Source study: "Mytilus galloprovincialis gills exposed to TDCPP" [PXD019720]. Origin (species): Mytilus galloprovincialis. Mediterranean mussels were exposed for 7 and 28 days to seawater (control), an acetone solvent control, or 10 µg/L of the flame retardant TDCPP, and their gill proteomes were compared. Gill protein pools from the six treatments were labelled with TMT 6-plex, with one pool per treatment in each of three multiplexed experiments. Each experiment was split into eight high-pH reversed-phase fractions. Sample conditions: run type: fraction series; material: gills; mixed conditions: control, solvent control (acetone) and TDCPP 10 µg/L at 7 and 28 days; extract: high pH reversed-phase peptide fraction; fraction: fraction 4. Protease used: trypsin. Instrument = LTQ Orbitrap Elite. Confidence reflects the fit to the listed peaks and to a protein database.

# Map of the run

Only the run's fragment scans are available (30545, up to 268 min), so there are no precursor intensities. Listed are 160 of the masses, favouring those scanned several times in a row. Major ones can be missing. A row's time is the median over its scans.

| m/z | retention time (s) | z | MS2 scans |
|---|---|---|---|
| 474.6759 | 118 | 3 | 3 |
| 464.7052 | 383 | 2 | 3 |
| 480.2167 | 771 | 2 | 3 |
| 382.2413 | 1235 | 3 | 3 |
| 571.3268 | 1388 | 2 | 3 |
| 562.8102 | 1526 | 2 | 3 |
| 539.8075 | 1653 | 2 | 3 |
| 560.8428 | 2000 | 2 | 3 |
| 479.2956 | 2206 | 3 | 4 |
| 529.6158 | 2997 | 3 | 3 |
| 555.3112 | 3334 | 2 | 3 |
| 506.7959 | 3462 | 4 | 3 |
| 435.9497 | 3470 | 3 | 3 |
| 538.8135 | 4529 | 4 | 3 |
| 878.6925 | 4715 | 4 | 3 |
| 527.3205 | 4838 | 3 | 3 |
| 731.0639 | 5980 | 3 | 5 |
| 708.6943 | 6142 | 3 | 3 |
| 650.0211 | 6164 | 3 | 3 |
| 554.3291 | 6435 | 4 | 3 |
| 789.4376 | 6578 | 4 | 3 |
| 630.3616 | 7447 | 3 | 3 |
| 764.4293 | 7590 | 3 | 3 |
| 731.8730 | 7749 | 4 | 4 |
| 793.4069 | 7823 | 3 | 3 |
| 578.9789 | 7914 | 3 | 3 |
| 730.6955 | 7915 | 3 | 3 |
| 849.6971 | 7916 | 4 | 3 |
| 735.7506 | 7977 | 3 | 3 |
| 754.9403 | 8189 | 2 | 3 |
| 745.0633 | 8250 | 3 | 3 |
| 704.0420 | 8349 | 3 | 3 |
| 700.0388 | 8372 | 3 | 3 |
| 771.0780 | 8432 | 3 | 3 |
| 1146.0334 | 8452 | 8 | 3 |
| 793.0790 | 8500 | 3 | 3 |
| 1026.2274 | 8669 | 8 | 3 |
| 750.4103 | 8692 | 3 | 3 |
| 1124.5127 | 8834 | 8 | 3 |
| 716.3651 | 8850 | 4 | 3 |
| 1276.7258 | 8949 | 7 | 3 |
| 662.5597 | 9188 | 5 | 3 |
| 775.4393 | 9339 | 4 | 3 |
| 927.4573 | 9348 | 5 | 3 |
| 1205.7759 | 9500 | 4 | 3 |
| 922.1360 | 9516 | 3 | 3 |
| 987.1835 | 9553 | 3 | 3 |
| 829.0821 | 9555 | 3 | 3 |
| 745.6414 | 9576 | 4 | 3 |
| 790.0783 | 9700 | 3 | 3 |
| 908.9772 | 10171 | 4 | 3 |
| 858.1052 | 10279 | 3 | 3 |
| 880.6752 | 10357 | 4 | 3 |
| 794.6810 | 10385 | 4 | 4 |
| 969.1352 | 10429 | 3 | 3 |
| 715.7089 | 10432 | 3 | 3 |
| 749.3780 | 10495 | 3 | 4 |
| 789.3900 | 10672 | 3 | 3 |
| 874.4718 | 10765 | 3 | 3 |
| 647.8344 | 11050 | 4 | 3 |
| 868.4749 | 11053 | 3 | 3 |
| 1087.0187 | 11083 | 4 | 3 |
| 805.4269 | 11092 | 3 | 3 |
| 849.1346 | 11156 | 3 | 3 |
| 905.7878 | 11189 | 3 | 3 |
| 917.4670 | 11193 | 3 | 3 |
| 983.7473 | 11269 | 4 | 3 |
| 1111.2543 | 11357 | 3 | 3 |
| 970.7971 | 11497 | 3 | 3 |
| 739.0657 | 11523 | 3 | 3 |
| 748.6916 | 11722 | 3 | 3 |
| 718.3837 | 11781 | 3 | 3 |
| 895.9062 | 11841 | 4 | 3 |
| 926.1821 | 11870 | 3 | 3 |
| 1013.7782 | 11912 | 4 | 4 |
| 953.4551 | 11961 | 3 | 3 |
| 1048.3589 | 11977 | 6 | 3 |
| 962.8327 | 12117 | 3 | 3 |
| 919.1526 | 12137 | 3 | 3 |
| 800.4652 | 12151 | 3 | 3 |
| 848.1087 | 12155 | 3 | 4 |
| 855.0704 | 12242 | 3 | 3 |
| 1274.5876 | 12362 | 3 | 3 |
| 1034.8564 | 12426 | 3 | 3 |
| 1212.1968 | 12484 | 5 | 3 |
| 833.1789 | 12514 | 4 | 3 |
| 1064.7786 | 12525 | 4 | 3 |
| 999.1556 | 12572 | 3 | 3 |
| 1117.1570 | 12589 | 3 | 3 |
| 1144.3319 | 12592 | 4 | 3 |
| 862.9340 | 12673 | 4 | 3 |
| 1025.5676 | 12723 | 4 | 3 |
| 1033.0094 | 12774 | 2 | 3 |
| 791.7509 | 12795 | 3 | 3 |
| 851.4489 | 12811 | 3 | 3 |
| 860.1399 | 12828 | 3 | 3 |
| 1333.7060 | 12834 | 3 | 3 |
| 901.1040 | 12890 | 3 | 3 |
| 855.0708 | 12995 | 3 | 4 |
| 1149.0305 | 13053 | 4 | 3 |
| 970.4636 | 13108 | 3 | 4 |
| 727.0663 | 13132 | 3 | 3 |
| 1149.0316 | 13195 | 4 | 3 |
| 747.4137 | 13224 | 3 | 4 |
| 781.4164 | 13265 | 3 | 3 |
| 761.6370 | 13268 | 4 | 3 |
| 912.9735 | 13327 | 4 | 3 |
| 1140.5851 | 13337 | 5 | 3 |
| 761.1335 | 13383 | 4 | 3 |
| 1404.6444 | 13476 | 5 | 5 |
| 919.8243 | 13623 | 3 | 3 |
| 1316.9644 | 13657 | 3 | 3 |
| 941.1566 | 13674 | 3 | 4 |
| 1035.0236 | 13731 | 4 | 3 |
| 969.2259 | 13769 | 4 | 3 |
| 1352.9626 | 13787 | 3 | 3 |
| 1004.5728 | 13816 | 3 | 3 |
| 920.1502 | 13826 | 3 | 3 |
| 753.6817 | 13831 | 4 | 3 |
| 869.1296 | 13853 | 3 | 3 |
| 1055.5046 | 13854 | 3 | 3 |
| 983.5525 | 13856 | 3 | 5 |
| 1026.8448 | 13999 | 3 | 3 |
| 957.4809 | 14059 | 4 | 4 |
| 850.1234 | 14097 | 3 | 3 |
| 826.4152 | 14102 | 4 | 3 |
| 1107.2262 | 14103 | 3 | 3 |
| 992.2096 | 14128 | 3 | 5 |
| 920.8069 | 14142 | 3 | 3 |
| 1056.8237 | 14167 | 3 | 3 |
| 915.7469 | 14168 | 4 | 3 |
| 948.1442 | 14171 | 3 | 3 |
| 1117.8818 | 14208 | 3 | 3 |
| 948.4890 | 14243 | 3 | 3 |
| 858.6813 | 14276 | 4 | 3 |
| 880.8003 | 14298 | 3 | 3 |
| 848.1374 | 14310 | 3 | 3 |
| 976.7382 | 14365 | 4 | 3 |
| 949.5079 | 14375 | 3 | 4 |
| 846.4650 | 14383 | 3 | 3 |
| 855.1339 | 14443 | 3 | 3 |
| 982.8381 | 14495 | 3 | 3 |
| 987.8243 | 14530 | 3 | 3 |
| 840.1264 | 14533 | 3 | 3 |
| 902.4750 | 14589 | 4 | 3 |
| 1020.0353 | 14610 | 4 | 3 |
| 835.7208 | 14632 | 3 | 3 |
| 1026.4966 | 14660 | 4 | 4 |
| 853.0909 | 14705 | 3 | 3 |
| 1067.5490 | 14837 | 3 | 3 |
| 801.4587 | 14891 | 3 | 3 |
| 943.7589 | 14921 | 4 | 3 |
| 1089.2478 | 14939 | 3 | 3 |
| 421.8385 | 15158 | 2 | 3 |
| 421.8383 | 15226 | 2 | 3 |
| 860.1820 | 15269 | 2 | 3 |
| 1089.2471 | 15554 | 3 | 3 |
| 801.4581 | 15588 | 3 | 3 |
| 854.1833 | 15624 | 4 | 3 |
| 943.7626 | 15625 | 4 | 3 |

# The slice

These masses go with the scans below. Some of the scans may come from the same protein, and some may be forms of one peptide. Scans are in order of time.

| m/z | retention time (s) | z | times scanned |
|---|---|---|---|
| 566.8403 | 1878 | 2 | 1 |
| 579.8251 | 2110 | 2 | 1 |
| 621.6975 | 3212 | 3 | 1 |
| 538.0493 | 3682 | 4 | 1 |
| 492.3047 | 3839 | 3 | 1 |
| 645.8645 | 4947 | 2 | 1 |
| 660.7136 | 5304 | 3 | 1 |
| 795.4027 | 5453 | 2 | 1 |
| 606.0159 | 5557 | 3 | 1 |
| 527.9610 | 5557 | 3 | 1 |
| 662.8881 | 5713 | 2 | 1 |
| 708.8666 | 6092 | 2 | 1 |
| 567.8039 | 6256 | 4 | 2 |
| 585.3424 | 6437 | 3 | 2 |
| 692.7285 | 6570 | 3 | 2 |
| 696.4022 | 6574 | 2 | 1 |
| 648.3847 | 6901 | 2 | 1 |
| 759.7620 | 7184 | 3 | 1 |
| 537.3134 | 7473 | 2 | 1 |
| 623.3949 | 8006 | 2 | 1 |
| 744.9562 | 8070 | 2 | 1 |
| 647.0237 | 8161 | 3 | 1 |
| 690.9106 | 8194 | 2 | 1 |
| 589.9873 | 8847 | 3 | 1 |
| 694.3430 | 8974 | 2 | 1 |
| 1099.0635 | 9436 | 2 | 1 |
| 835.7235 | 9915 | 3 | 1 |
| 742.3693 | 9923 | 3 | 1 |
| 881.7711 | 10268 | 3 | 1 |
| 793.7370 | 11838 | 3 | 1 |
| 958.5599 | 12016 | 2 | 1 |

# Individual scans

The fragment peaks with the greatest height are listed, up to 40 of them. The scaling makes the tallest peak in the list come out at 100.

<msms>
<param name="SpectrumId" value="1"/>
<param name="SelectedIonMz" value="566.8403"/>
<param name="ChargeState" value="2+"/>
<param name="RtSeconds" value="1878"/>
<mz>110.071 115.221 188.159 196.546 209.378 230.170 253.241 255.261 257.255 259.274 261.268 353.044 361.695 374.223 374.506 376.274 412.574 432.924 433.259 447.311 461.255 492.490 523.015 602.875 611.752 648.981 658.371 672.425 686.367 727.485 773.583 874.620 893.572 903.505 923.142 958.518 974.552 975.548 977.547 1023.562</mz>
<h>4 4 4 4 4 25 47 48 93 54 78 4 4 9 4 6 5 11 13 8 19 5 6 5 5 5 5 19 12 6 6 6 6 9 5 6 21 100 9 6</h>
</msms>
First choice: (tmt)-GSSPQAK(tmt) [probable, 90%]
Peak assignments: 376.274 y1 +K(tmt) | 447.311 y2 +A | 672.425 y4 +PQ | 374.223 b2 +(tmt)-GS | 461.255 b3 +S | 686.367 b5 +PQ | 433.259 a3 | 658.371 a5 | 230.170 cleaved tag

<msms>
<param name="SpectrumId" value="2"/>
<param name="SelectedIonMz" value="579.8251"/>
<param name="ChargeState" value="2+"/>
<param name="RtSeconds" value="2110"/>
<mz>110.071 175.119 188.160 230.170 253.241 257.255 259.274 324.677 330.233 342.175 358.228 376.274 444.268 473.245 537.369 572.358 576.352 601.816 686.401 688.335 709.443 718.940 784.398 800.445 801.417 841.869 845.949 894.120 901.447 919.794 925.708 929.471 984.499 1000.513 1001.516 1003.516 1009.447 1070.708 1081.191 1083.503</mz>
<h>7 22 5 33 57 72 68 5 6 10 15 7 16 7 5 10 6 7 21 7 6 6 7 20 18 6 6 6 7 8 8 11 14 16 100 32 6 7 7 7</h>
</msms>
First choice: (tmt)-QLTNNPSR [secure, 99%]
Peak assignments: 175.119 y1 +R | 473.245 y4 +NPS | 688.335 y6 +TN | 801.417 y7 +L | 358.228 b1 +(tmt)-Q | 572.358 b3 +LT | 686.401 b4 +N | 800.445 b5 +N | 342.175 y3-NH3 | 784.398 y7-NH3 | 330.233 a1 | 230.170 cleaved tag

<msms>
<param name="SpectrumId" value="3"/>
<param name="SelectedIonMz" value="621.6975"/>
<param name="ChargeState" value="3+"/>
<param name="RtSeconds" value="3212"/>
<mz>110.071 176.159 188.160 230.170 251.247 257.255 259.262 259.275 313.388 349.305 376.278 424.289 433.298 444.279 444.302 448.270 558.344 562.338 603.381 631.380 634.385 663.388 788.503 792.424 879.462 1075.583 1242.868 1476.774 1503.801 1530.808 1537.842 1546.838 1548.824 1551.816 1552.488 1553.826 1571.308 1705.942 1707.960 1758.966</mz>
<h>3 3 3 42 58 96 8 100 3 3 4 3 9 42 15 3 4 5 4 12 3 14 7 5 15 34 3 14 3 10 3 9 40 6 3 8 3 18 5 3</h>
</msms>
First choice: (tmt)-GSGK(tmt)PVSETEGK(tmt) [secure, 99%]
Peak assignments: 376.278 y1 +K(tmt) | 433.298 y2 +G | 562.338 y3 +E | 663.388 y4 +T | 792.424 y5 +E | 879.462 y6 +S | 1075.583 y8 +PV | 788.503 b4 | 230.170 cleaved tag

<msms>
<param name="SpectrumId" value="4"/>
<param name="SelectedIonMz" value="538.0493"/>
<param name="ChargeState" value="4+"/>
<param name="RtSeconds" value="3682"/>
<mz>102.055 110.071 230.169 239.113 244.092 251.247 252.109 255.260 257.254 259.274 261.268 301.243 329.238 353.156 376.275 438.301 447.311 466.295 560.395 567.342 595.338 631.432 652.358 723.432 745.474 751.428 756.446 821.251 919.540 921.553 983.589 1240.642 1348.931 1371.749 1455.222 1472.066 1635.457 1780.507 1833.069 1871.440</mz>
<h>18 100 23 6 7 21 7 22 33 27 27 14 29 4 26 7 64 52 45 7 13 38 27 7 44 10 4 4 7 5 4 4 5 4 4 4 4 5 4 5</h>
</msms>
First choice: (tmt)-VHEGVNETATHNALAK(tmt) [secure, 99%]
Peak assignments: 376.275 y1 +K(tmt) | 447.311 y2 +A | 560.395 y3 +L | 631.432 y4 +A | 745.474 y5 +N | 983.589 y7 +TH | 329.238 b1 +(tmt)-V | 466.295 b2 +H | 595.338 b3 +E | 652.358 b4 +G | 751.428 b5 +V | 301.243 a1 | 438.301 a2 | 567.342 a3 | 723.432 a5 | 239.113 internal-TH | 244.092 internal-NE | 252.109 internal-HN | 353.156 internal-THN | 102.055 Imm-E | 110.071 Imm-H | 230.169 cleaved tag

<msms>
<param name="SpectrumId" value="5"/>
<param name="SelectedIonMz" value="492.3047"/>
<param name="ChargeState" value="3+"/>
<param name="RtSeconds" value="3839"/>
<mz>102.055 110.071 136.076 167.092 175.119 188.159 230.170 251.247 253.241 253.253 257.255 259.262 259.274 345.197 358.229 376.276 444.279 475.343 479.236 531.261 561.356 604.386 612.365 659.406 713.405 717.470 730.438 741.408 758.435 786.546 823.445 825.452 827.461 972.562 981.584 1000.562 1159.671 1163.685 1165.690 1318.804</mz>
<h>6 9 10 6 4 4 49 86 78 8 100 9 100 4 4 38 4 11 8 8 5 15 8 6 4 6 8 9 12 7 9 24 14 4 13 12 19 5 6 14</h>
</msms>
First choice: (tmt)-RTAAEIEVK(tmt) [probable, 90%]
Peak assignments: 376.276 y1 +K(tmt) | 475.343 y2 +V | 604.386 y3 +E | 717.470 y4 +I | 758.435 b5 | 1000.562 b7 +IE | 612.365 b4-NH3 | 741.408 b5-NH3 | 730.438 a5 | 972.562 a7 | 102.055 Imm-E | 230.170 cleaved tag

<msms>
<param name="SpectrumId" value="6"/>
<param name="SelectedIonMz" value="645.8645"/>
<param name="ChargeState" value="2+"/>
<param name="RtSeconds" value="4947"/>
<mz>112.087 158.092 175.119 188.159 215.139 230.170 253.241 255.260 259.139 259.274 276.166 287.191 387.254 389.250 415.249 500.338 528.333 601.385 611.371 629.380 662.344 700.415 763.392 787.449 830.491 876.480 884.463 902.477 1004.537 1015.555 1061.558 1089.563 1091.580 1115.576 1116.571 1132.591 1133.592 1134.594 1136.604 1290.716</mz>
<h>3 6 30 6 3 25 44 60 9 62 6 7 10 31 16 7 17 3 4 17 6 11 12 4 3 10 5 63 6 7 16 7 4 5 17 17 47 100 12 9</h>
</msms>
First choice: (tmt)-GQLTASDLTR [secure, 99%]
Peak assignments: 175.119 y1 +R | 276.166 y2 +T | 389.250 y3 +L | 662.344 y6 +ASD | 763.392 y7 +T | 876.480 y8 +L | 1004.537 y9 +Q | 287.191 b1 +(tmt)-G | 415.249 b2 +Q | 528.333 b3 +L | 629.380 b4 +T | 700.415 b5 +A | 787.449 b6 +S | 902.477 b7 +D | 1015.555 b8 +L | 158.092 y1-NH3 | 259.139 y2-NH3 | 611.371 b4-H2O | 884.463 b7-H2O | 387.254 a2 | 500.338 a3 | 601.385 a4 | 1290.716 prec | 112.087 Imm-R-NH3 | 230.170 cleaved tag

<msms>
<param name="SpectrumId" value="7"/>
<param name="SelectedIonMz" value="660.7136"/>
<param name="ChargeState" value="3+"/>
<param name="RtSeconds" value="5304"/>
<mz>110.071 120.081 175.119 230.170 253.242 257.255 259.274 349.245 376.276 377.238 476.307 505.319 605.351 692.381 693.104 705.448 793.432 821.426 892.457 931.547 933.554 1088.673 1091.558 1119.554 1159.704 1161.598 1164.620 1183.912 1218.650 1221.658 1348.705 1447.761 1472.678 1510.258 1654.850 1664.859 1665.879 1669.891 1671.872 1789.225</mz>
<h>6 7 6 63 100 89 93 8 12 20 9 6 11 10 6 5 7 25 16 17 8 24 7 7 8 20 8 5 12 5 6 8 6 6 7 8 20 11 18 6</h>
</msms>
First choice: (tmt)-FVESEAPEK(tmt)EK(tmt) [secure, 99%]
Peak assignments: 376.276 y1 +K(tmt) | 505.319 y2 +E | 1088.673 y5 +PEK(tmt) | 1159.704 y6 +A | 377.238 b1 +(tmt)-F | 476.307 b2 +V | 605.351 b3 +E | 692.381 b4 +S | 821.426 b5 +E | 892.457 b6 +A | 349.245 a1 | 793.432 a5 | 120.081 Imm-F | 230.170 cleaved tag

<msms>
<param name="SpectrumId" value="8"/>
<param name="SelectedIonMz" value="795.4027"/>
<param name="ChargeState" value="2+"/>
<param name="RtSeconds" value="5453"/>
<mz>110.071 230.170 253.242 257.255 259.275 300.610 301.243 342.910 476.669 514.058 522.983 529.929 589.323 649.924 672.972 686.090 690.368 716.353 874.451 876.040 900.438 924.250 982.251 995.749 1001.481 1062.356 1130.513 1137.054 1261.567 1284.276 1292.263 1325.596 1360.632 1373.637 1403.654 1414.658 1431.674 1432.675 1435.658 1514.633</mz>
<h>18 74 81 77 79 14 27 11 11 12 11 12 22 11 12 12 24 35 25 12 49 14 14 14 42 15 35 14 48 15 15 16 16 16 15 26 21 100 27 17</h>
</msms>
First choice: (tmt)-VMETPSPQC(cam)VGR [probable, 90%]
Peak assignments: 716.353 y6 | 900.438 y8 +PS | 1001.481 y9 +T | 1130.513 y10 +E | 1261.567 y11 +M | 589.323 b3 +(tmt)-VME | 690.368 b4 +T | 874.451 b6 +PS | 301.243 a1 | 230.170 cleaved tag

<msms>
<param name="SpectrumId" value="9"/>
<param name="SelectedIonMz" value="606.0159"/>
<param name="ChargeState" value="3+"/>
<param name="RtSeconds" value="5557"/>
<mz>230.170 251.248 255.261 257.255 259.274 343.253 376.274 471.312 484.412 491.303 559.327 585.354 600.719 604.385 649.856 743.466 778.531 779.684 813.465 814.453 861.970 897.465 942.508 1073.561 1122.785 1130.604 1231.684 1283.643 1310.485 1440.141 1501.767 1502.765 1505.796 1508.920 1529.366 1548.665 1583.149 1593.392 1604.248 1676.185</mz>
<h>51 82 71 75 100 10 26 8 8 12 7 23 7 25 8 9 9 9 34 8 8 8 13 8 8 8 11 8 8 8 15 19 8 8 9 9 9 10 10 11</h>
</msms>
First choice: (tmt)-LQNIDENRIDK(tmt) [secure, 99%]
Peak assignments: 376.274 y1 +K(tmt) | 491.303 y2 +D | 604.385 y3 +I | 1231.684 y8 | 343.253 b1 +(tmt)-L | 471.312 b2 +Q | 585.354 b3 +N | 813.465 b5 +ID | 942.508 b6 +E | 743.466 y4-NH3 | 230.170 cleaved tag

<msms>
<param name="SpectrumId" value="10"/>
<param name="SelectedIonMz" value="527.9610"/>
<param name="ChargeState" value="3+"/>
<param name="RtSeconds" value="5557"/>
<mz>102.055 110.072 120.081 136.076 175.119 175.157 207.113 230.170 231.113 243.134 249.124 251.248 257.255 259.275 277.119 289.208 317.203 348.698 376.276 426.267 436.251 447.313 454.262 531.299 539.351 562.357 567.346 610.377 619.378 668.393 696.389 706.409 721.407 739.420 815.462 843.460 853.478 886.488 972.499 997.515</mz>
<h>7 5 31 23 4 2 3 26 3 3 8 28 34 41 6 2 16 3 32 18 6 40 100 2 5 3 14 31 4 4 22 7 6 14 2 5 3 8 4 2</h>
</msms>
First choice: (tmt)-SHIEFEYAK(tmt) [secure, 99%]
Peak assignments: 376.276 y1 +K(tmt) | 447.313 y2 +A | 610.377 y3 +Y | 739.420 y4 +E | 886.488 y5 +F | 317.203 b1 +(tmt)-S | 454.262 b2 +H | 567.346 b3 +I | 696.389 b4 +E | 348.698 b4^2+ | 843.460 b5 +F | 972.499 b6 +E | 721.407 y4-H2O | 997.515 y6-H2O | 436.251 b2-H2O | 289.208 a1 | 426.267 a2 | 539.351 a3 | 668.393 a4 | 815.462 a5 | 243.134 internal-IE | 249.124 internal-EF-CO | 277.119 internal-EF | 102.055 Imm-E | 110.072 Imm-H | 120.081 Imm-F | 136.076 Imm-Y | 230.170 cleaved tag

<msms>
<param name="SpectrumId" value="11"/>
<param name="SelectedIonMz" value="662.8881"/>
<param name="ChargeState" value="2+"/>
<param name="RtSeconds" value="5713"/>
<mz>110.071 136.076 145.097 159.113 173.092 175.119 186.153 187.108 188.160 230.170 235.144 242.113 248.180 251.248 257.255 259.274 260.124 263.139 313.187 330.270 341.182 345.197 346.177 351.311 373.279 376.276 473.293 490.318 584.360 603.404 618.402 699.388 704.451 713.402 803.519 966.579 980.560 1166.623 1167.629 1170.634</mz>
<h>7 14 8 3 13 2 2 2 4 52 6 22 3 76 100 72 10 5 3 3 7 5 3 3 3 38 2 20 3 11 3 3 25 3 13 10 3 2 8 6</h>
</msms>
First choice: TASVYVTINK(tmt) [secure, 99%]
Peak assignments: 376.276 y1 +K(tmt) | 490.318 y2 +N | 603.404 y3 +I | 704.451 y4 +T | 803.519 y5 +V | 966.579 y6 +Y | 173.092 b2 +TA | 260.124 b3 +S | 473.293 y2-NH3 | 242.113 b3-H2O | 341.182 b4-H2O | 145.097 a2 | 136.076 Imm-Y | 230.170 cleaved tag

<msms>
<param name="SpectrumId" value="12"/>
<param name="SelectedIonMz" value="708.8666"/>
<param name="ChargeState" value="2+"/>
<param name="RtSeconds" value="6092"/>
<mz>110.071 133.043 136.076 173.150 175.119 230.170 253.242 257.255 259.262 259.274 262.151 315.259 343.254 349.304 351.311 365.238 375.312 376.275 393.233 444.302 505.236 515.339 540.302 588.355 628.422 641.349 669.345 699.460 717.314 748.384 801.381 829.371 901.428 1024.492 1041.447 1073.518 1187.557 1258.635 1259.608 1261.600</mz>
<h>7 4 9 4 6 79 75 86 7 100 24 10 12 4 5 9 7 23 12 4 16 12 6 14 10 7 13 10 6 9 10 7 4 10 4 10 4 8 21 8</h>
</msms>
First choice: (tmt)-YFEC(cam)PDK(tmt) [secure, 98%]
Peak assignments: 376.275 y1 +K(tmt) | 588.355 y3 +PD | 748.384 y4 +C(cam) | 1024.492 y6 +FE | 393.233 b1 +(tmt)-Y | 540.302 b2 +F | 669.345 b3 +E | 829.371 b4 +C(cam) | 1041.447 b6 +PD | 365.238 a1 | 641.349 a3 | 801.381 a4 | 133.043 Imm-C(cam) | 136.076 Imm-Y | 230.170 cleaved tag

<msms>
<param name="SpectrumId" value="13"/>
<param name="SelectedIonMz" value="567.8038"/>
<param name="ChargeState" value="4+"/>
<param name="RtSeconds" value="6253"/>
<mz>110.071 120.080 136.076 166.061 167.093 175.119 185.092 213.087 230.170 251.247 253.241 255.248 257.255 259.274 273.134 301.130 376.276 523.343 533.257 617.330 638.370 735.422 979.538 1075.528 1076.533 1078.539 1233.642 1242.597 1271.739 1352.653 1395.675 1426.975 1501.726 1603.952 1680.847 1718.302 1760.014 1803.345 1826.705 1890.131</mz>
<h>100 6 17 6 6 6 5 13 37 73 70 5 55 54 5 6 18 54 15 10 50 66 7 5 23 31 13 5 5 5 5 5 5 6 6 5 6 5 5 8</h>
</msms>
First choice: (tmt)-MGDK(tmt)EVDYHPDFK(tmt) [secure, 99%]
Peak assignments: 376.276 y1 +K(tmt) | 523.343 y2 +F | 638.370 y3 +D | 735.422 y4 +P | 533.257 b3 +(tmt)-MGD | 1233.642 b7 | 617.330 b7^2+ | 185.092 internal-PD-CO | 213.087 internal-PD | 273.134 internal-YH-CO | 301.130 internal-YH | 110.071 Imm-H | 120.080 Imm-F | 136.076 Imm-Y | 230.170 cleaved tag

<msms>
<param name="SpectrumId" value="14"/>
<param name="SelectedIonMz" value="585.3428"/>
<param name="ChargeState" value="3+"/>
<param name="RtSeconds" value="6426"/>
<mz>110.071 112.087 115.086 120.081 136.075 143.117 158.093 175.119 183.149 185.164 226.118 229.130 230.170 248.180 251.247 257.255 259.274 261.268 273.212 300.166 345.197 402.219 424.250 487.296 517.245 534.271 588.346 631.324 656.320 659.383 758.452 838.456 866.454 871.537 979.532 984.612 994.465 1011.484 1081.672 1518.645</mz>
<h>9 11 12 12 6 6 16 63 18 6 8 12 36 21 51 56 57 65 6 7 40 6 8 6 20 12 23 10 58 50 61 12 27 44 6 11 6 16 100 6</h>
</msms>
First choice: (tmt)-N(deam)GDRPIIVATAVAAR [secure, 98%]
Peak assignments: 175.119 y1 +R | 487.296 y5 | 588.346 y6 +T | 659.383 y7 +A | 758.452 y8 +V | 871.537 y9 +I | 984.612 y10 +I | 1081.672 y11 +P | 345.197 b1 +(tmt)-N(deam) | 402.219 b2 +G | 517.245 b3 +D | 158.093 y1-NH3 | 229.130 y2-NH3 | 300.166 y3-NH3 | 656.320 b4-NH3 | 866.454 b6-NH3 | 979.532 b7-NH3 | 112.087 Imm-R-NH3 | 230.170 cleaved tag

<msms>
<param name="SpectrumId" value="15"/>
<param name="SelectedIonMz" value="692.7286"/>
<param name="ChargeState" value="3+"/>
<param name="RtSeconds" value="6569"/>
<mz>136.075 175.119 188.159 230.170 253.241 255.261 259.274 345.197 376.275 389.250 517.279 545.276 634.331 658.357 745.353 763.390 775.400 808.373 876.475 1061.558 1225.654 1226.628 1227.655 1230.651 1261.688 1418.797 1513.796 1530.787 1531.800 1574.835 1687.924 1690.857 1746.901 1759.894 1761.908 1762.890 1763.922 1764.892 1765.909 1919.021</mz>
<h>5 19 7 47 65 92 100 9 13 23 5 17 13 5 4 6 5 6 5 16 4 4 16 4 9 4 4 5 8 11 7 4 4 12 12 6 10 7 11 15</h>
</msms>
Compared with scan 6, the neutral mass is about 785.45 Da heavier. Recurring here: scan 6's y1, y3, y7 and y8. Shifted by that mass: that scan's b7 to 1687.924 (b12 here).
First choice: (tmt)-DAEIK(tmt)GQLTASDLTR [secure, 99%]
Peak assignments: 175.119 y1 +R | 389.250 y3 +LT | 763.390 y7 | 876.475 y8 +L | 1061.558 y10 +GQ | 345.197 b1 +(tmt)-D | 545.276 b3 +AE | 658.357 b4 +I | 1687.924 b12 | 517.279 a3 | 230.170 cleaved tag

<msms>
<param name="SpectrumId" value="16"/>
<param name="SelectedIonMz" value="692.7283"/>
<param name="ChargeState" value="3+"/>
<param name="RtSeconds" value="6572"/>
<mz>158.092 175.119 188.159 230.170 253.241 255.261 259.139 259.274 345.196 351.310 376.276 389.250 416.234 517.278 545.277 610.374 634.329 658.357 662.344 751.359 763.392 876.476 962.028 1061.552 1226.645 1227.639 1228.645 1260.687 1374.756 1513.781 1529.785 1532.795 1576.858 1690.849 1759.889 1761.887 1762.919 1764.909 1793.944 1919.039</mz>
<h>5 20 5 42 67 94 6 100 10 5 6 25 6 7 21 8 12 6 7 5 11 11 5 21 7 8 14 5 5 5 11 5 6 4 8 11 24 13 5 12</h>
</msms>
The same precursor as scan 15 and at about the same time. Shared peaks include that scan's b1, b3, b4, y1, y3, y7, y8 and y10.
First choice: (tmt)-DAEIK(tmt)GQLTASDLTR [secure, 99%]
Peak assignments: 175.119 y1 +R | 389.250 y3 +LT | 662.344 y6 +ASD | 763.392 y7 +T | 876.476 y8 +L | 1061.552 y10 +GQ | 345.196 b1 +(tmt)-D | 416.234 b2 +A | 545.277 b3 +E | 658.357 b4 +I | 158.092 y1-NH3 | 259.139 y2-NH3 | 517.278 a3 | 230.170 cleaved tag

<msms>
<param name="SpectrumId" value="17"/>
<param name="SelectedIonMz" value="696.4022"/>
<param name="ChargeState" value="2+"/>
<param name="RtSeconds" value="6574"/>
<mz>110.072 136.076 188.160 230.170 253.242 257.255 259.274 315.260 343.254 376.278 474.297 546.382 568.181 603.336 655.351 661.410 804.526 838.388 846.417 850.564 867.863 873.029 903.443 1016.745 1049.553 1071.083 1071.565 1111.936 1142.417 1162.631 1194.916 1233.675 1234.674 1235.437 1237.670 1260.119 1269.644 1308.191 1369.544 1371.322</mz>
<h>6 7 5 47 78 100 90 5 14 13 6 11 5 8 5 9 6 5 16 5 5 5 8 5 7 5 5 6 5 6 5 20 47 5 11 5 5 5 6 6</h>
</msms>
First choice: (tmt)-LMEQDGLK(tmt) [secure, 99%]
Peak assignments: 376.278 y1 +K(tmt) | 546.382 y3 +GL | 661.410 y4 +D | 1049.553 y7 +MEQ | 343.254 b1 +(tmt)-L | 474.297 b2 +M | 603.336 b3 +E | 846.417 b5 +QD | 903.443 b6 +G | 315.260 a1 | 230.170 cleaved tag

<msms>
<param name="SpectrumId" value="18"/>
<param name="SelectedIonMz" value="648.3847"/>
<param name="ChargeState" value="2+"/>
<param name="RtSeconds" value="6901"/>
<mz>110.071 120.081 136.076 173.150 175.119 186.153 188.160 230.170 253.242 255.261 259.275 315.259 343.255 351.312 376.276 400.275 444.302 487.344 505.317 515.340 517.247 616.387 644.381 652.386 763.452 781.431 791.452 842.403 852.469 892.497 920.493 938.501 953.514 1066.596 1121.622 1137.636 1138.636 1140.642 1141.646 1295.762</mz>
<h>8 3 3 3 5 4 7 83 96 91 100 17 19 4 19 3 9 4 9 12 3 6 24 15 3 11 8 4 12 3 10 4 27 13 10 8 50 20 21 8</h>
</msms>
First choice: (tmt)-LTAEFEK(tmt) [probable, 95%]
Peak assignments: 376.276 y1 +K(tmt) | 505.317 y2 +E | 652.386 y3 +F | 781.431 y4 +E | 852.469 y5 +A | 953.514 y6 +T | 343.255 b1 +(tmt)-L | 444.302 b2 +T | 515.340 b3 +A | 644.381 b4 +E | 791.452 b5 +F | 920.493 b6 +E | 315.259 a1 | 487.344 a3 | 616.387 a4 | 763.452 a5 | 892.497 a6 | 1295.762 prec | 120.081 Imm-F | 230.170 cleaved tag

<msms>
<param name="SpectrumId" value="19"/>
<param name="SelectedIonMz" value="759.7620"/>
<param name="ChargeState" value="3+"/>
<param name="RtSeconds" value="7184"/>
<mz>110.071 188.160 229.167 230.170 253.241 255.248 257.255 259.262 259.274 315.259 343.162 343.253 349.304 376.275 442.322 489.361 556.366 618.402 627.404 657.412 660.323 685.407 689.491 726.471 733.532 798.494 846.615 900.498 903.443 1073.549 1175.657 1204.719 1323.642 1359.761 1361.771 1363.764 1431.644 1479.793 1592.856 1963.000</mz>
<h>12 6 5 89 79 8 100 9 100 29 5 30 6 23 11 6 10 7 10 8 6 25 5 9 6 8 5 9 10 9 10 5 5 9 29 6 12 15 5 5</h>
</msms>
First choice: (tmt)-IVNEIC(cam)DENDLK(tmt)K(tmt) [secure, 99%]
Peak assignments: 376.275 y1 +K(tmt) | 733.532 y2 +K(tmt) | 846.615 y3 +L | 1204.719 y6 +END | 1479.793 y8 +C(cam)D | 1592.856 y9 +I | 343.253 b1 +(tmt)-I | 442.322 b2 +V | 556.366 b3 +N | 685.407 b4 +E | 798.494 b5 +I | 1073.549 b7 +C(cam)D | 315.259 a1 | 657.412 a4 | 343.162 internal-VNE | 230.170 cleaved tag

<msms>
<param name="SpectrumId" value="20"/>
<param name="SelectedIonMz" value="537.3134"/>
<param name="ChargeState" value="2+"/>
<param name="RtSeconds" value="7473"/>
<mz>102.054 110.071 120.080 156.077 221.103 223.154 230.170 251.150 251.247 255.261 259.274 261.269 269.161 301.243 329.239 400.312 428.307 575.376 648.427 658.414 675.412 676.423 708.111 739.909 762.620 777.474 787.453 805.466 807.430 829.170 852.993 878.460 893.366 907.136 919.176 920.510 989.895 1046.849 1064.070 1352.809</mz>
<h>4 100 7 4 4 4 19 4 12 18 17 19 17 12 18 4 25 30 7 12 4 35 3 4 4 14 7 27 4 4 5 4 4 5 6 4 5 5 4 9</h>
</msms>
First choice: (tmt)-VVFTEHL [secure, 98%]
Peak assignments: 269.161 y2 +HL | 329.239 b1 +(tmt)-V | 428.307 b2 +V | 575.376 b3 +F | 676.423 b4 +T | 805.466 b5 +E | 251.150 y2-H2O | 658.414 b4-H2O | 787.453 b5-H2O | 301.243 a1 | 400.312 a2 | 648.427 a4 | 777.474 a5 | 102.054 Imm-E | 110.071 Imm-H | 120.080 Imm-F | 230.170 cleaved tag

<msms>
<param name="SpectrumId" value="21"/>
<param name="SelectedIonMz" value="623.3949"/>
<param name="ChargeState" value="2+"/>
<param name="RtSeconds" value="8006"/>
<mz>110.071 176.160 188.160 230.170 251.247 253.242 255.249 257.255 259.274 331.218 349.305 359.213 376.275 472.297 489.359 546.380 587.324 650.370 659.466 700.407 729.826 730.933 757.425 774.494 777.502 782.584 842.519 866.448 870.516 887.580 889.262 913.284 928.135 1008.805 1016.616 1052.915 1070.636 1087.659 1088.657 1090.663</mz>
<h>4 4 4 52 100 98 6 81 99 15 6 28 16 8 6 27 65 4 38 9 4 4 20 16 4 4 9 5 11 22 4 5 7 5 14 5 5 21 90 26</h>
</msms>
First choice: (tmt)-ELDLGLK(tmt) [probable, 90%]
Peak assignments: 376.275 y1 +K(tmt) | 489.359 y2 +L | 546.380 y3 +G | 659.466 y4 +L | 774.494 y5 +D | 887.580 y6 +L | 359.213 b1 +(tmt)-E | 472.297 b2 +L | 587.324 b3 +D | 700.407 b4 +L | 757.425 b5 +G | 870.516 b6 +L | 331.218 a1 | 842.519 a6 | 230.170 cleaved tag

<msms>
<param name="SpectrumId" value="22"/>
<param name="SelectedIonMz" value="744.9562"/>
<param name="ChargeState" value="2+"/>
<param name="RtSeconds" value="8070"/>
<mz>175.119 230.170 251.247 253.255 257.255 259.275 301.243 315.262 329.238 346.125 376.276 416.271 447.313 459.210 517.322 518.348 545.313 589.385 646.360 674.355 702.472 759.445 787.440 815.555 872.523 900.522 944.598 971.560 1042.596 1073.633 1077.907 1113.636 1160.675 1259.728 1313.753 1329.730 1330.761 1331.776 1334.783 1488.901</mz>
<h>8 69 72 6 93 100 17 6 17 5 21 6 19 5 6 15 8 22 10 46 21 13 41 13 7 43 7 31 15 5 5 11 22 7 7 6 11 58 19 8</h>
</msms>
First choice: (tmt)-VSEELLAAAK(tmt) [secure, 99%]
Peak assignments: 376.276 y1 +K(tmt) | 447.313 y2 +A | 518.348 y3 +A | 589.385 y4 +A | 702.472 y5 +L | 815.555 y6 +L | 944.598 y7 +E | 1073.633 y8 +E | 1160.675 y9 +S | 329.238 b1 +(tmt)-V | 416.271 b2 +S | 545.313 b3 +E | 674.355 b4 +E | 787.440 b5 +L | 900.522 b6 +L | 971.560 b7 +A | 1042.596 b8 +A | 1113.636 b9 +A | 301.243 a1 | 517.322 a3 | 646.360 a4 | 759.445 a5 | 872.523 a6 | 1488.901 prec | 346.125 internal-SEE | 459.210 internal-SEEL | 230.170 cleaved tag

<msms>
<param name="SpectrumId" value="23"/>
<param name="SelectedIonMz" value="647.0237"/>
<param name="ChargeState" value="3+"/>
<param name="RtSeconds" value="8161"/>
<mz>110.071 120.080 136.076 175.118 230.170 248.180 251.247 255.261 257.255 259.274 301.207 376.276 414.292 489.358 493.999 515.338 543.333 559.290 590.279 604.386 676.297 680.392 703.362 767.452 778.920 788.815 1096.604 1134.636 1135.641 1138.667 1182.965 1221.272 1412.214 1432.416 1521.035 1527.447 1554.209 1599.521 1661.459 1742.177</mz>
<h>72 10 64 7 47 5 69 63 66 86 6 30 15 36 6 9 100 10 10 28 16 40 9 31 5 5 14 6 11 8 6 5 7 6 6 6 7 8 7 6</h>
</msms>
First choice: (tmt)-ALEHYTDLYDIK(tmt) [secure, 99%]
Peak assignments: 376.276 y1 +K(tmt) | 489.358 y2 +I | 604.386 y3 +D | 767.452 y4 +Y | 1096.604 y7 +TDL | 301.207 b1 +(tmt)-A | 414.292 b2 +L | 543.333 b3 +E | 680.392 b4 +H | 515.338 a3 | 110.071 Imm-H | 136.076 Imm-Y | 230.170 cleaved tag

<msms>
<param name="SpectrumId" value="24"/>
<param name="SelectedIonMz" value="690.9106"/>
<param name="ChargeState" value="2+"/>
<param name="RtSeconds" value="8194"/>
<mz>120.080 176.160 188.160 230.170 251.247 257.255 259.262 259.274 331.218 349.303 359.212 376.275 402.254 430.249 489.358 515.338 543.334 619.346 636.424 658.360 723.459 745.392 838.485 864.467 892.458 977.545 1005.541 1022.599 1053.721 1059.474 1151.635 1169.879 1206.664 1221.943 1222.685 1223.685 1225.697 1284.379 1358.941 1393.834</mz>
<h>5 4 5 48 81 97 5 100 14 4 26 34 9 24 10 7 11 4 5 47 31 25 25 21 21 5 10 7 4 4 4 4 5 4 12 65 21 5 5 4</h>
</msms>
First choice: (tmt)-EAIDSFIK(tmt) [secure, 99%]
Peak assignments: 376.275 y1 +K(tmt) | 489.358 y2 +I | 636.424 y3 +F | 723.459 y4 +S | 838.485 y5 +D | 1022.599 y7 +AI | 359.212 b1 +(tmt)-E | 430.249 b2 +A | 543.334 b3 +I | 658.360 b4 +D | 745.392 b5 +S | 892.458 b6 +F | 1005.541 b7 +I | 331.218 a1 | 402.254 a2 | 515.338 a3 | 864.467 a6 | 977.545 a7 | 120.080 Imm-F | 230.170 cleaved tag

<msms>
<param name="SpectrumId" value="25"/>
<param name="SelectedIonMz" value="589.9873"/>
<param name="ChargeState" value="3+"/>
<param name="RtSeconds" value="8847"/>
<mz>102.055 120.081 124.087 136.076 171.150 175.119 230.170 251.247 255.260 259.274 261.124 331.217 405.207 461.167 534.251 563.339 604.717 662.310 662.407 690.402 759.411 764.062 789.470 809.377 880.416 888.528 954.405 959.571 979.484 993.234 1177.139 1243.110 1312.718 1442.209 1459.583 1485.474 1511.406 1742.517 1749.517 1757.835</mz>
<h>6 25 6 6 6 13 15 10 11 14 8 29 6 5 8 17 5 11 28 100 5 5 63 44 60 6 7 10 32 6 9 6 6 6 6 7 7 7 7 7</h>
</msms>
First choice: (tmt)-TPYVVVAFQETER [secure, 99%]
Peak assignments: 175.119 y1 +R | 405.207 y3 +TE | 534.251 y4 +E | 662.310 y5 +Q | 809.377 y6 +F | 880.416 y7 +A | 979.484 y8 +V | 331.217 b1 +(tmt)-T | 690.402 b4 +PYV | 789.470 b5 +V | 888.528 b6 +V | 959.571 b7 +A | 563.339 a3 | 662.407 a4 | 261.124 internal-PY | 102.055 Imm-E | 120.081 Imm-F | 136.076 Imm-Y | 230.170 cleaved tag

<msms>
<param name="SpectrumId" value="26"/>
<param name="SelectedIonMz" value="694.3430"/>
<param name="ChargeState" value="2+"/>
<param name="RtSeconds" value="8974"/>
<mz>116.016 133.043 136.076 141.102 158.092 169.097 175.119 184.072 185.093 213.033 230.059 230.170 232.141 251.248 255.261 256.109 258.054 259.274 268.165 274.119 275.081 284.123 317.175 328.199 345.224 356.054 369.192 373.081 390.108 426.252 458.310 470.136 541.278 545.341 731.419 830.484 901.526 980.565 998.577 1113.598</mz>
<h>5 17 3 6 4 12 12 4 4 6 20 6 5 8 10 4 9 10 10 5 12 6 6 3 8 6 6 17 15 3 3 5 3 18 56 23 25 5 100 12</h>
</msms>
First choice: C(cam)NDPAVWSLLGR [secure, 99%]
Peak assignments: 175.119 y1 +R | 232.141 y2 +G | 345.224 y3 +L | 458.310 y4 +L | 545.341 y5 +S | 731.419 y6 +W | 830.484 y7 +V | 901.526 y8 +A | 998.577 y9 +P | 1113.598 y10 +D | 275.081 b2 +C(cam)N | 390.108 b3 +D | 158.092 y1-NH3 | 328.199 y3-NH3 | 980.565 y9-H2O | 258.054 b2-NH3 | 373.081 b3-NH3 | 470.136 b4-NH3 | 133.043 a1 | 141.102 internal-PA-CO | 169.097 internal-PA | 256.109 internal-WS-H2O | 268.165 internal-PAV | 274.119 internal-WS | 284.123 internal-DPA | 541.278 internal-PAVWS

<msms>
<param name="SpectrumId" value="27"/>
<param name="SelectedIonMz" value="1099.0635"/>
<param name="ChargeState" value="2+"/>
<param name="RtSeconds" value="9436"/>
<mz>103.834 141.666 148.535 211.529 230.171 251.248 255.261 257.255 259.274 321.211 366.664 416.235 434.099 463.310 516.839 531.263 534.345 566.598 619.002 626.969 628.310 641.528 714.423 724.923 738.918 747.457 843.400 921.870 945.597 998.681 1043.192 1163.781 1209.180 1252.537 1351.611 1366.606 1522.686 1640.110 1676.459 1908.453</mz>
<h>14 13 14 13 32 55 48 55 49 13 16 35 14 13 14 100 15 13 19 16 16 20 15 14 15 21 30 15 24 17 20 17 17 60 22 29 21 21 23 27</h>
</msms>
First choice: (tmt)-ADDPTNYMDVVNVASK(tmt) [secure, 99%]
Peak assignments: 463.310 y2 +SK(tmt) | 534.345 y3 +A | 747.457 y5 +NV | 945.597 y7 +VV | 416.235 b2 +(tmt)-AD | 531.263 b3 +D | 628.310 b4 +P | 843.400 b6 +TN | 1252.537 b9 +YMD | 1351.611 b10 +V | 230.171 cleaved tag

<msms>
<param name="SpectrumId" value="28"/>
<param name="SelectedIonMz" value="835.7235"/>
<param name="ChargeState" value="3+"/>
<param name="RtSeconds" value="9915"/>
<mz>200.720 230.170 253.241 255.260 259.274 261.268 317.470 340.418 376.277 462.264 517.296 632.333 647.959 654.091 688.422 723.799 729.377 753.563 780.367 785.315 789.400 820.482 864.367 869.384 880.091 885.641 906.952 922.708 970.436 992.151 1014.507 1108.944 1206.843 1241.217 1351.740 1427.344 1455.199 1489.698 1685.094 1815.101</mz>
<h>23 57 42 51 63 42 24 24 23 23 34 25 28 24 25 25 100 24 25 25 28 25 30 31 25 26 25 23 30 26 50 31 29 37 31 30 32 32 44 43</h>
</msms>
First choice: (tmt)-WTPDLDGAASEYTQAATC(cam)YR [probable, 90%]
Peak assignments: 869.384 y7 | 970.436 y8 +T | 517.296 b2 +(tmt)-WT | 729.377 b4 +PD | 1014.507 b7 +LDG | 230.170 cleaved tag

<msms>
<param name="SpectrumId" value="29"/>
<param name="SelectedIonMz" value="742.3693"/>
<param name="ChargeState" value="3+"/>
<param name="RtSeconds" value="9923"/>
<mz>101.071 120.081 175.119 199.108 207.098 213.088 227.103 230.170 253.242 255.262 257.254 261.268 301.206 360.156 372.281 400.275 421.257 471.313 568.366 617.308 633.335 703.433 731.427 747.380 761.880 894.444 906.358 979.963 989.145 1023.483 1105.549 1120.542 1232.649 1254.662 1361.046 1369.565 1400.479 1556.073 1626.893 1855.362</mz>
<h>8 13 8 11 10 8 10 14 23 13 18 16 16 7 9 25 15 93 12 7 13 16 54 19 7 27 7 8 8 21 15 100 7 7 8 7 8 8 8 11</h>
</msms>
First choice: (tmt)-AVAPYMQDPEFNPDFVR [secure, 99%]
Peak assignments: 175.119 y1 +R | 421.257 y3 +FV | 633.335 y5 +PD | 747.380 y6 +N | 894.444 y7 +F | 1023.483 y8 +E | 1120.542 y9 +P | 301.206 b1 +(tmt)-A | 400.275 b2 +V | 471.313 b3 +A | 568.366 b4 +P | 731.427 b5 +Y | 1105.549 b8 +MQD | 372.281 a2 | 703.433 a5 | 199.108 internal-PE-CO | 213.088 internal-DP | 227.103 internal-PE | 360.156 internal-PDF | 101.071 Imm-Q | 120.081 Imm-F | 230.170 cleaved tag

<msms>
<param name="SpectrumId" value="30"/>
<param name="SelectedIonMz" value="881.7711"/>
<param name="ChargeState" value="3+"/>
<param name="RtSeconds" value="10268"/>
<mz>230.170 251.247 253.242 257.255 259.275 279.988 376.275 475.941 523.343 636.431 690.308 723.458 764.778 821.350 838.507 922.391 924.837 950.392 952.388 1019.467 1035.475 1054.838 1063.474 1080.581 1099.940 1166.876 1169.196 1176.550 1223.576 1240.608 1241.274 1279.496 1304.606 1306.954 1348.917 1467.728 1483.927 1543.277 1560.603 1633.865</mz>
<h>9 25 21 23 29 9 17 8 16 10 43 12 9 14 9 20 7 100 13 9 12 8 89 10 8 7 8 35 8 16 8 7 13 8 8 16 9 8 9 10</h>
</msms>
First choice: (tmt)-GQC(cam)DMELIQVC(cam)NENSLFK(tmt) [secure, 99%]
Peak assignments: 376.275 y1 +K(tmt) | 523.343 y2 +F | 636.431 y3 +L | 723.458 y4 +S | 1080.581 y7 +NEN | 1240.608 y8 +C(cam) | 1467.728 y10 +QV | 690.308 b4 | 821.350 b5 +M | 950.392 b6 +E | 1063.474 b7 +L | 1176.550 b8 +I | 1304.606 b9 +Q | 1223.576 y8-NH3 | 922.391 a6 | 1035.475 a7 | 230.170 cleaved tag

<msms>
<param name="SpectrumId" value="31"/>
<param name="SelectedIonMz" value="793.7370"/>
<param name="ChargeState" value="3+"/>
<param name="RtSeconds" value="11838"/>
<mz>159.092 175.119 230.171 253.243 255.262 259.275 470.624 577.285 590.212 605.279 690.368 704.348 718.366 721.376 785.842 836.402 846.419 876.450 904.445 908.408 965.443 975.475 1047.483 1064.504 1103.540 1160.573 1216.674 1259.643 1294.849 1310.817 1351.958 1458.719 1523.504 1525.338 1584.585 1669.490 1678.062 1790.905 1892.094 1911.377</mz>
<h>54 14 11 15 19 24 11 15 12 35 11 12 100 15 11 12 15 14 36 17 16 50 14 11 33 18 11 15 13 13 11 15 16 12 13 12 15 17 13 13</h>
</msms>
First choice: (tmt)-DMELWAQVLVEDNEFRR [secure, 99%]
Peak assignments: 175.119 y1 +R | 721.376 y5 | 836.402 y6 +D | 965.443 y7 +E | 1064.504 y8 +V | 605.279 b3 +(tmt)-DME | 718.366 b4 +L | 904.445 b5 +W | 975.475 b6 +A | 1103.540 b7 +Q | 704.348 y5-NH3 | 1047.483 y8-NH3 | 1160.573 y9-NH3 | 1259.643 y10-NH3 | 1458.719 y12-NH3 | 577.285 a3 | 690.368 a4 | 876.450 a5 | 159.092 Imm-W | 230.171 cleaved tag

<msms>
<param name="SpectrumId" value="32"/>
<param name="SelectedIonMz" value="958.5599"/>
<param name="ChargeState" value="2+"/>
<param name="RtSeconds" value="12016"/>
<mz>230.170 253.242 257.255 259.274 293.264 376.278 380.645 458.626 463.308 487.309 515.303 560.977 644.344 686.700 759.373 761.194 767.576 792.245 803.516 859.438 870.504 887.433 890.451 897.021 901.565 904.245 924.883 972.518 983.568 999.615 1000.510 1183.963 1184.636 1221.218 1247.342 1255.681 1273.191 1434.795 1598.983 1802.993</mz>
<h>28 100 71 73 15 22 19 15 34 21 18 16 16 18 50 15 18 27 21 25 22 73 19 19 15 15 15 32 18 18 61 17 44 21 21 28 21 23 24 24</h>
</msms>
First choice: (tmt)-DGLEDQLLAAVVSK(tmt) [secure, 99%]
Peak assignments: 376.278 y1 +K(tmt) | 463.308 y2 +S | 803.516 y6 | 515.303 b3 +(tmt)-DGL | 644.344 b4 +E | 759.373 b5 +D | 887.433 b6 +Q | 1000.510 b7 +L | 1184.636 b9 +LA | 1255.681 b10 +A | 487.309 a3 | 859.438 a6 | 972.518 a7 | 230.170 cleaved tag

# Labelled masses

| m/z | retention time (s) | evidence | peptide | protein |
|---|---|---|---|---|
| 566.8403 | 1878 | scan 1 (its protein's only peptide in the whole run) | (tmt)-GSSPQAK(tmt) | LRRCT domain-containing protein (A0A8B6BKV3) (rests on one peptide) |
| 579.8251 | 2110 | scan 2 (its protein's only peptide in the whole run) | (tmt)-QLTNNPSR | Myosin VII (A0A8B6F9S7) (rests on one peptide) |
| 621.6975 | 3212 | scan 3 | (tmt)-GSGK(tmt)PVSETEGK(tmt) | Gamma-soluble NSF attachment protein (A0A8B6CJA8) |
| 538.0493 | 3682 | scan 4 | (tmt)-VHEGVNETATHNALAK(tmt) | Clathrin heavy chain (A0A8B6GYC9) |
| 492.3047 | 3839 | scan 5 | (tmt)-RTAAEIEVK(tmt) | Dynein heavy chain, axonemal (A0A8B6DPS1) |
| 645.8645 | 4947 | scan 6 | (tmt)-GQLTASDLTR | MD-2-related lipid-recognition domain-containing protein (A0A8B6HSA5) |
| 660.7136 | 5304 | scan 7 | (tmt)-FVESEAPEK(tmt)EK(tmt) | Dynein heavy chain, axonemal (A0A8B6DPS1) |
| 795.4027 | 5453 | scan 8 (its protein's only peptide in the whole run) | (tmt)-VMETPSPQC(cam)VGR | Uncharacterized protein (A0A8B6FME8) (rests on one peptide) |
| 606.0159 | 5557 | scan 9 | (tmt)-LQNIDENRIDK(tmt) | Formin-binding protein 1 (A0A8B6GB63) |
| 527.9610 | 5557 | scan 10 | (tmt)-SHIEFEYAK(tmt) | Formin-binding protein 1 (A0A8B6GB63) |
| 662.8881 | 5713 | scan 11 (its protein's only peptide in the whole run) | TASVYVTINK(tmt) | CUB domain-containing protein (A0A8B6EFL6) (rests on one peptide) |
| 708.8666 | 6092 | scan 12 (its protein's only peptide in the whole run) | (tmt)-YFEC(cam)PDK(tmt) | Tubulin-specific chaperone E (A0A8B6EV49) (rests on one peptide) |
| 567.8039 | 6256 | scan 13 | (tmt)-MGDK(tmt)EVDYHPDFK(tmt) | Dynein heavy chain, axonemal (A0A8B6DPS1) |
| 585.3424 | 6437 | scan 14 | (tmt)-N(deam)GDRPIIVATAVAAR | RNA helicase (A0A8B6C6W9) |
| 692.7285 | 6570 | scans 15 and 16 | (tmt)-DAEIK(tmt)GQLTASDLTR | MD-2-related lipid-recognition domain-containing protein (A0A8B6HSA5) |
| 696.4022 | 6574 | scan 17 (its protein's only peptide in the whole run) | (tmt)-LMEQDGLK(tmt) | Transglutaminase-like domain-containing protein (A0A8B6EUR9) (rests on one peptide) |
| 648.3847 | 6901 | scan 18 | (tmt)-LTAEFEK(tmt) | Dynein heavy chain, axonemal (A0A8B6DPS1) |
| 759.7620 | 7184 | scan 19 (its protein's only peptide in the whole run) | (tmt)-IVNEIC(cam)DENDLK(tmt)K(tmt) | Mitochondrial fission 1 protein (A0A8B6H8V1) (rests on one peptide) |
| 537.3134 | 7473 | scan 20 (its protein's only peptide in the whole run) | (tmt)-VVFTEHL | Uncharacterized protein (A0A8B6FIG8) (rests on one peptide) |
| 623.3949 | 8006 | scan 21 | (tmt)-ELDLGLK(tmt) | Dynein heavy chain, axonemal (A0A8B6DPS1) |
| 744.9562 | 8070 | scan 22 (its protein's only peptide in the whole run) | (tmt)-VSEELLAAAK(tmt) | OcDH (rests on one peptide) |
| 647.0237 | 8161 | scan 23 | (tmt)-ALEHYTDLYDIK(tmt) | Clathrin heavy chain (A0A8B6GYC9) |
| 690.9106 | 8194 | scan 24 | (tmt)-EAIDSFIK(tmt) | Clathrin heavy chain (A0A8B6GYC9) |
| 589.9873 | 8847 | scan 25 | (tmt)-TPYVVVAFQETER | Dynein heavy chain, axonemal (A0A8B6DPS1) |
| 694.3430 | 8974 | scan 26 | C(cam)NDPAVWSLLGR | Clathrin heavy chain (A0A8B6GYC9) |
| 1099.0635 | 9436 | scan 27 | (tmt)-ADDPTNYMDVVNVASK(tmt) | Clathrin heavy chain (A0A8B6GYC9) |
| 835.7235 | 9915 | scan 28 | (tmt)-WTPDLDGAASEYTQAATC(cam)YR | Gamma-soluble NSF attachment protein (A0A8B6CJA8) |
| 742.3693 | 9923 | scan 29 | (tmt)-AVAPYMQDPEFNPDFVR | Dynein heavy chain, axonemal (A0A8B6DPS1) |
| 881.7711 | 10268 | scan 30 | (tmt)-GQC(cam)DMELIQVC(cam)NENSLFK(tmt) | Clathrin heavy chain (A0A8B6GYC9) |
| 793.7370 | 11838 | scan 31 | (tmt)-DMELWAQVLVEDNEFRR | Clathrin heavy chain (A0A8B6GYC9) |
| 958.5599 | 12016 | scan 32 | (tmt)-DGLEDQLLAAVVSK(tmt) | Dynein heavy chain, axonemal (A0A8B6DPS1) |

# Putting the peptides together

- Scans 3 and 28: 2 peptides of Gamma-soluble NSF attachment protein (MGAL_10B070349, A0A8B6CJA8). These scans cover residues 42-61 and 298-309 of its 326 residues.
- Scans 4, 23, 24, 26, 27, 30 and 31: 7 peptides of Clathrin heavy chain (MGAL_10B026917, A0A8B6GYC9). These scans cover residues 632-643, 872-887, 930-947, 958-974, 1108-1119 and 1129-1152 of its 1681 residues.
- Scans 5, 7, 13, 18, 21, 25, 29 and 32: 8 peptides of Dynein heavy chain, axonemal (MGAL_10B063050, A0A8B6DPS1). These scans cover residues 3216-3232, 3296-3302, 3514-3526, 3556-3569, 3625-3633, 3803-3813, 4227-4239 and 4253-4259 of its 4464 residues.
- Scans 6, 15 and 16: 2 peptides of MD-2-related lipid-recognition domain-containing protein (MGAL_10B057999, A0A8B6HSA5). These scans cover residues 331-345 of its 376 residues.
- Scans 9 and 10: 2 peptides of Formin-binding protein 1 (MGAL_10B045185, A0A8B6GB63). These scans cover residues 49-57 and 228-238 of its 591 residues.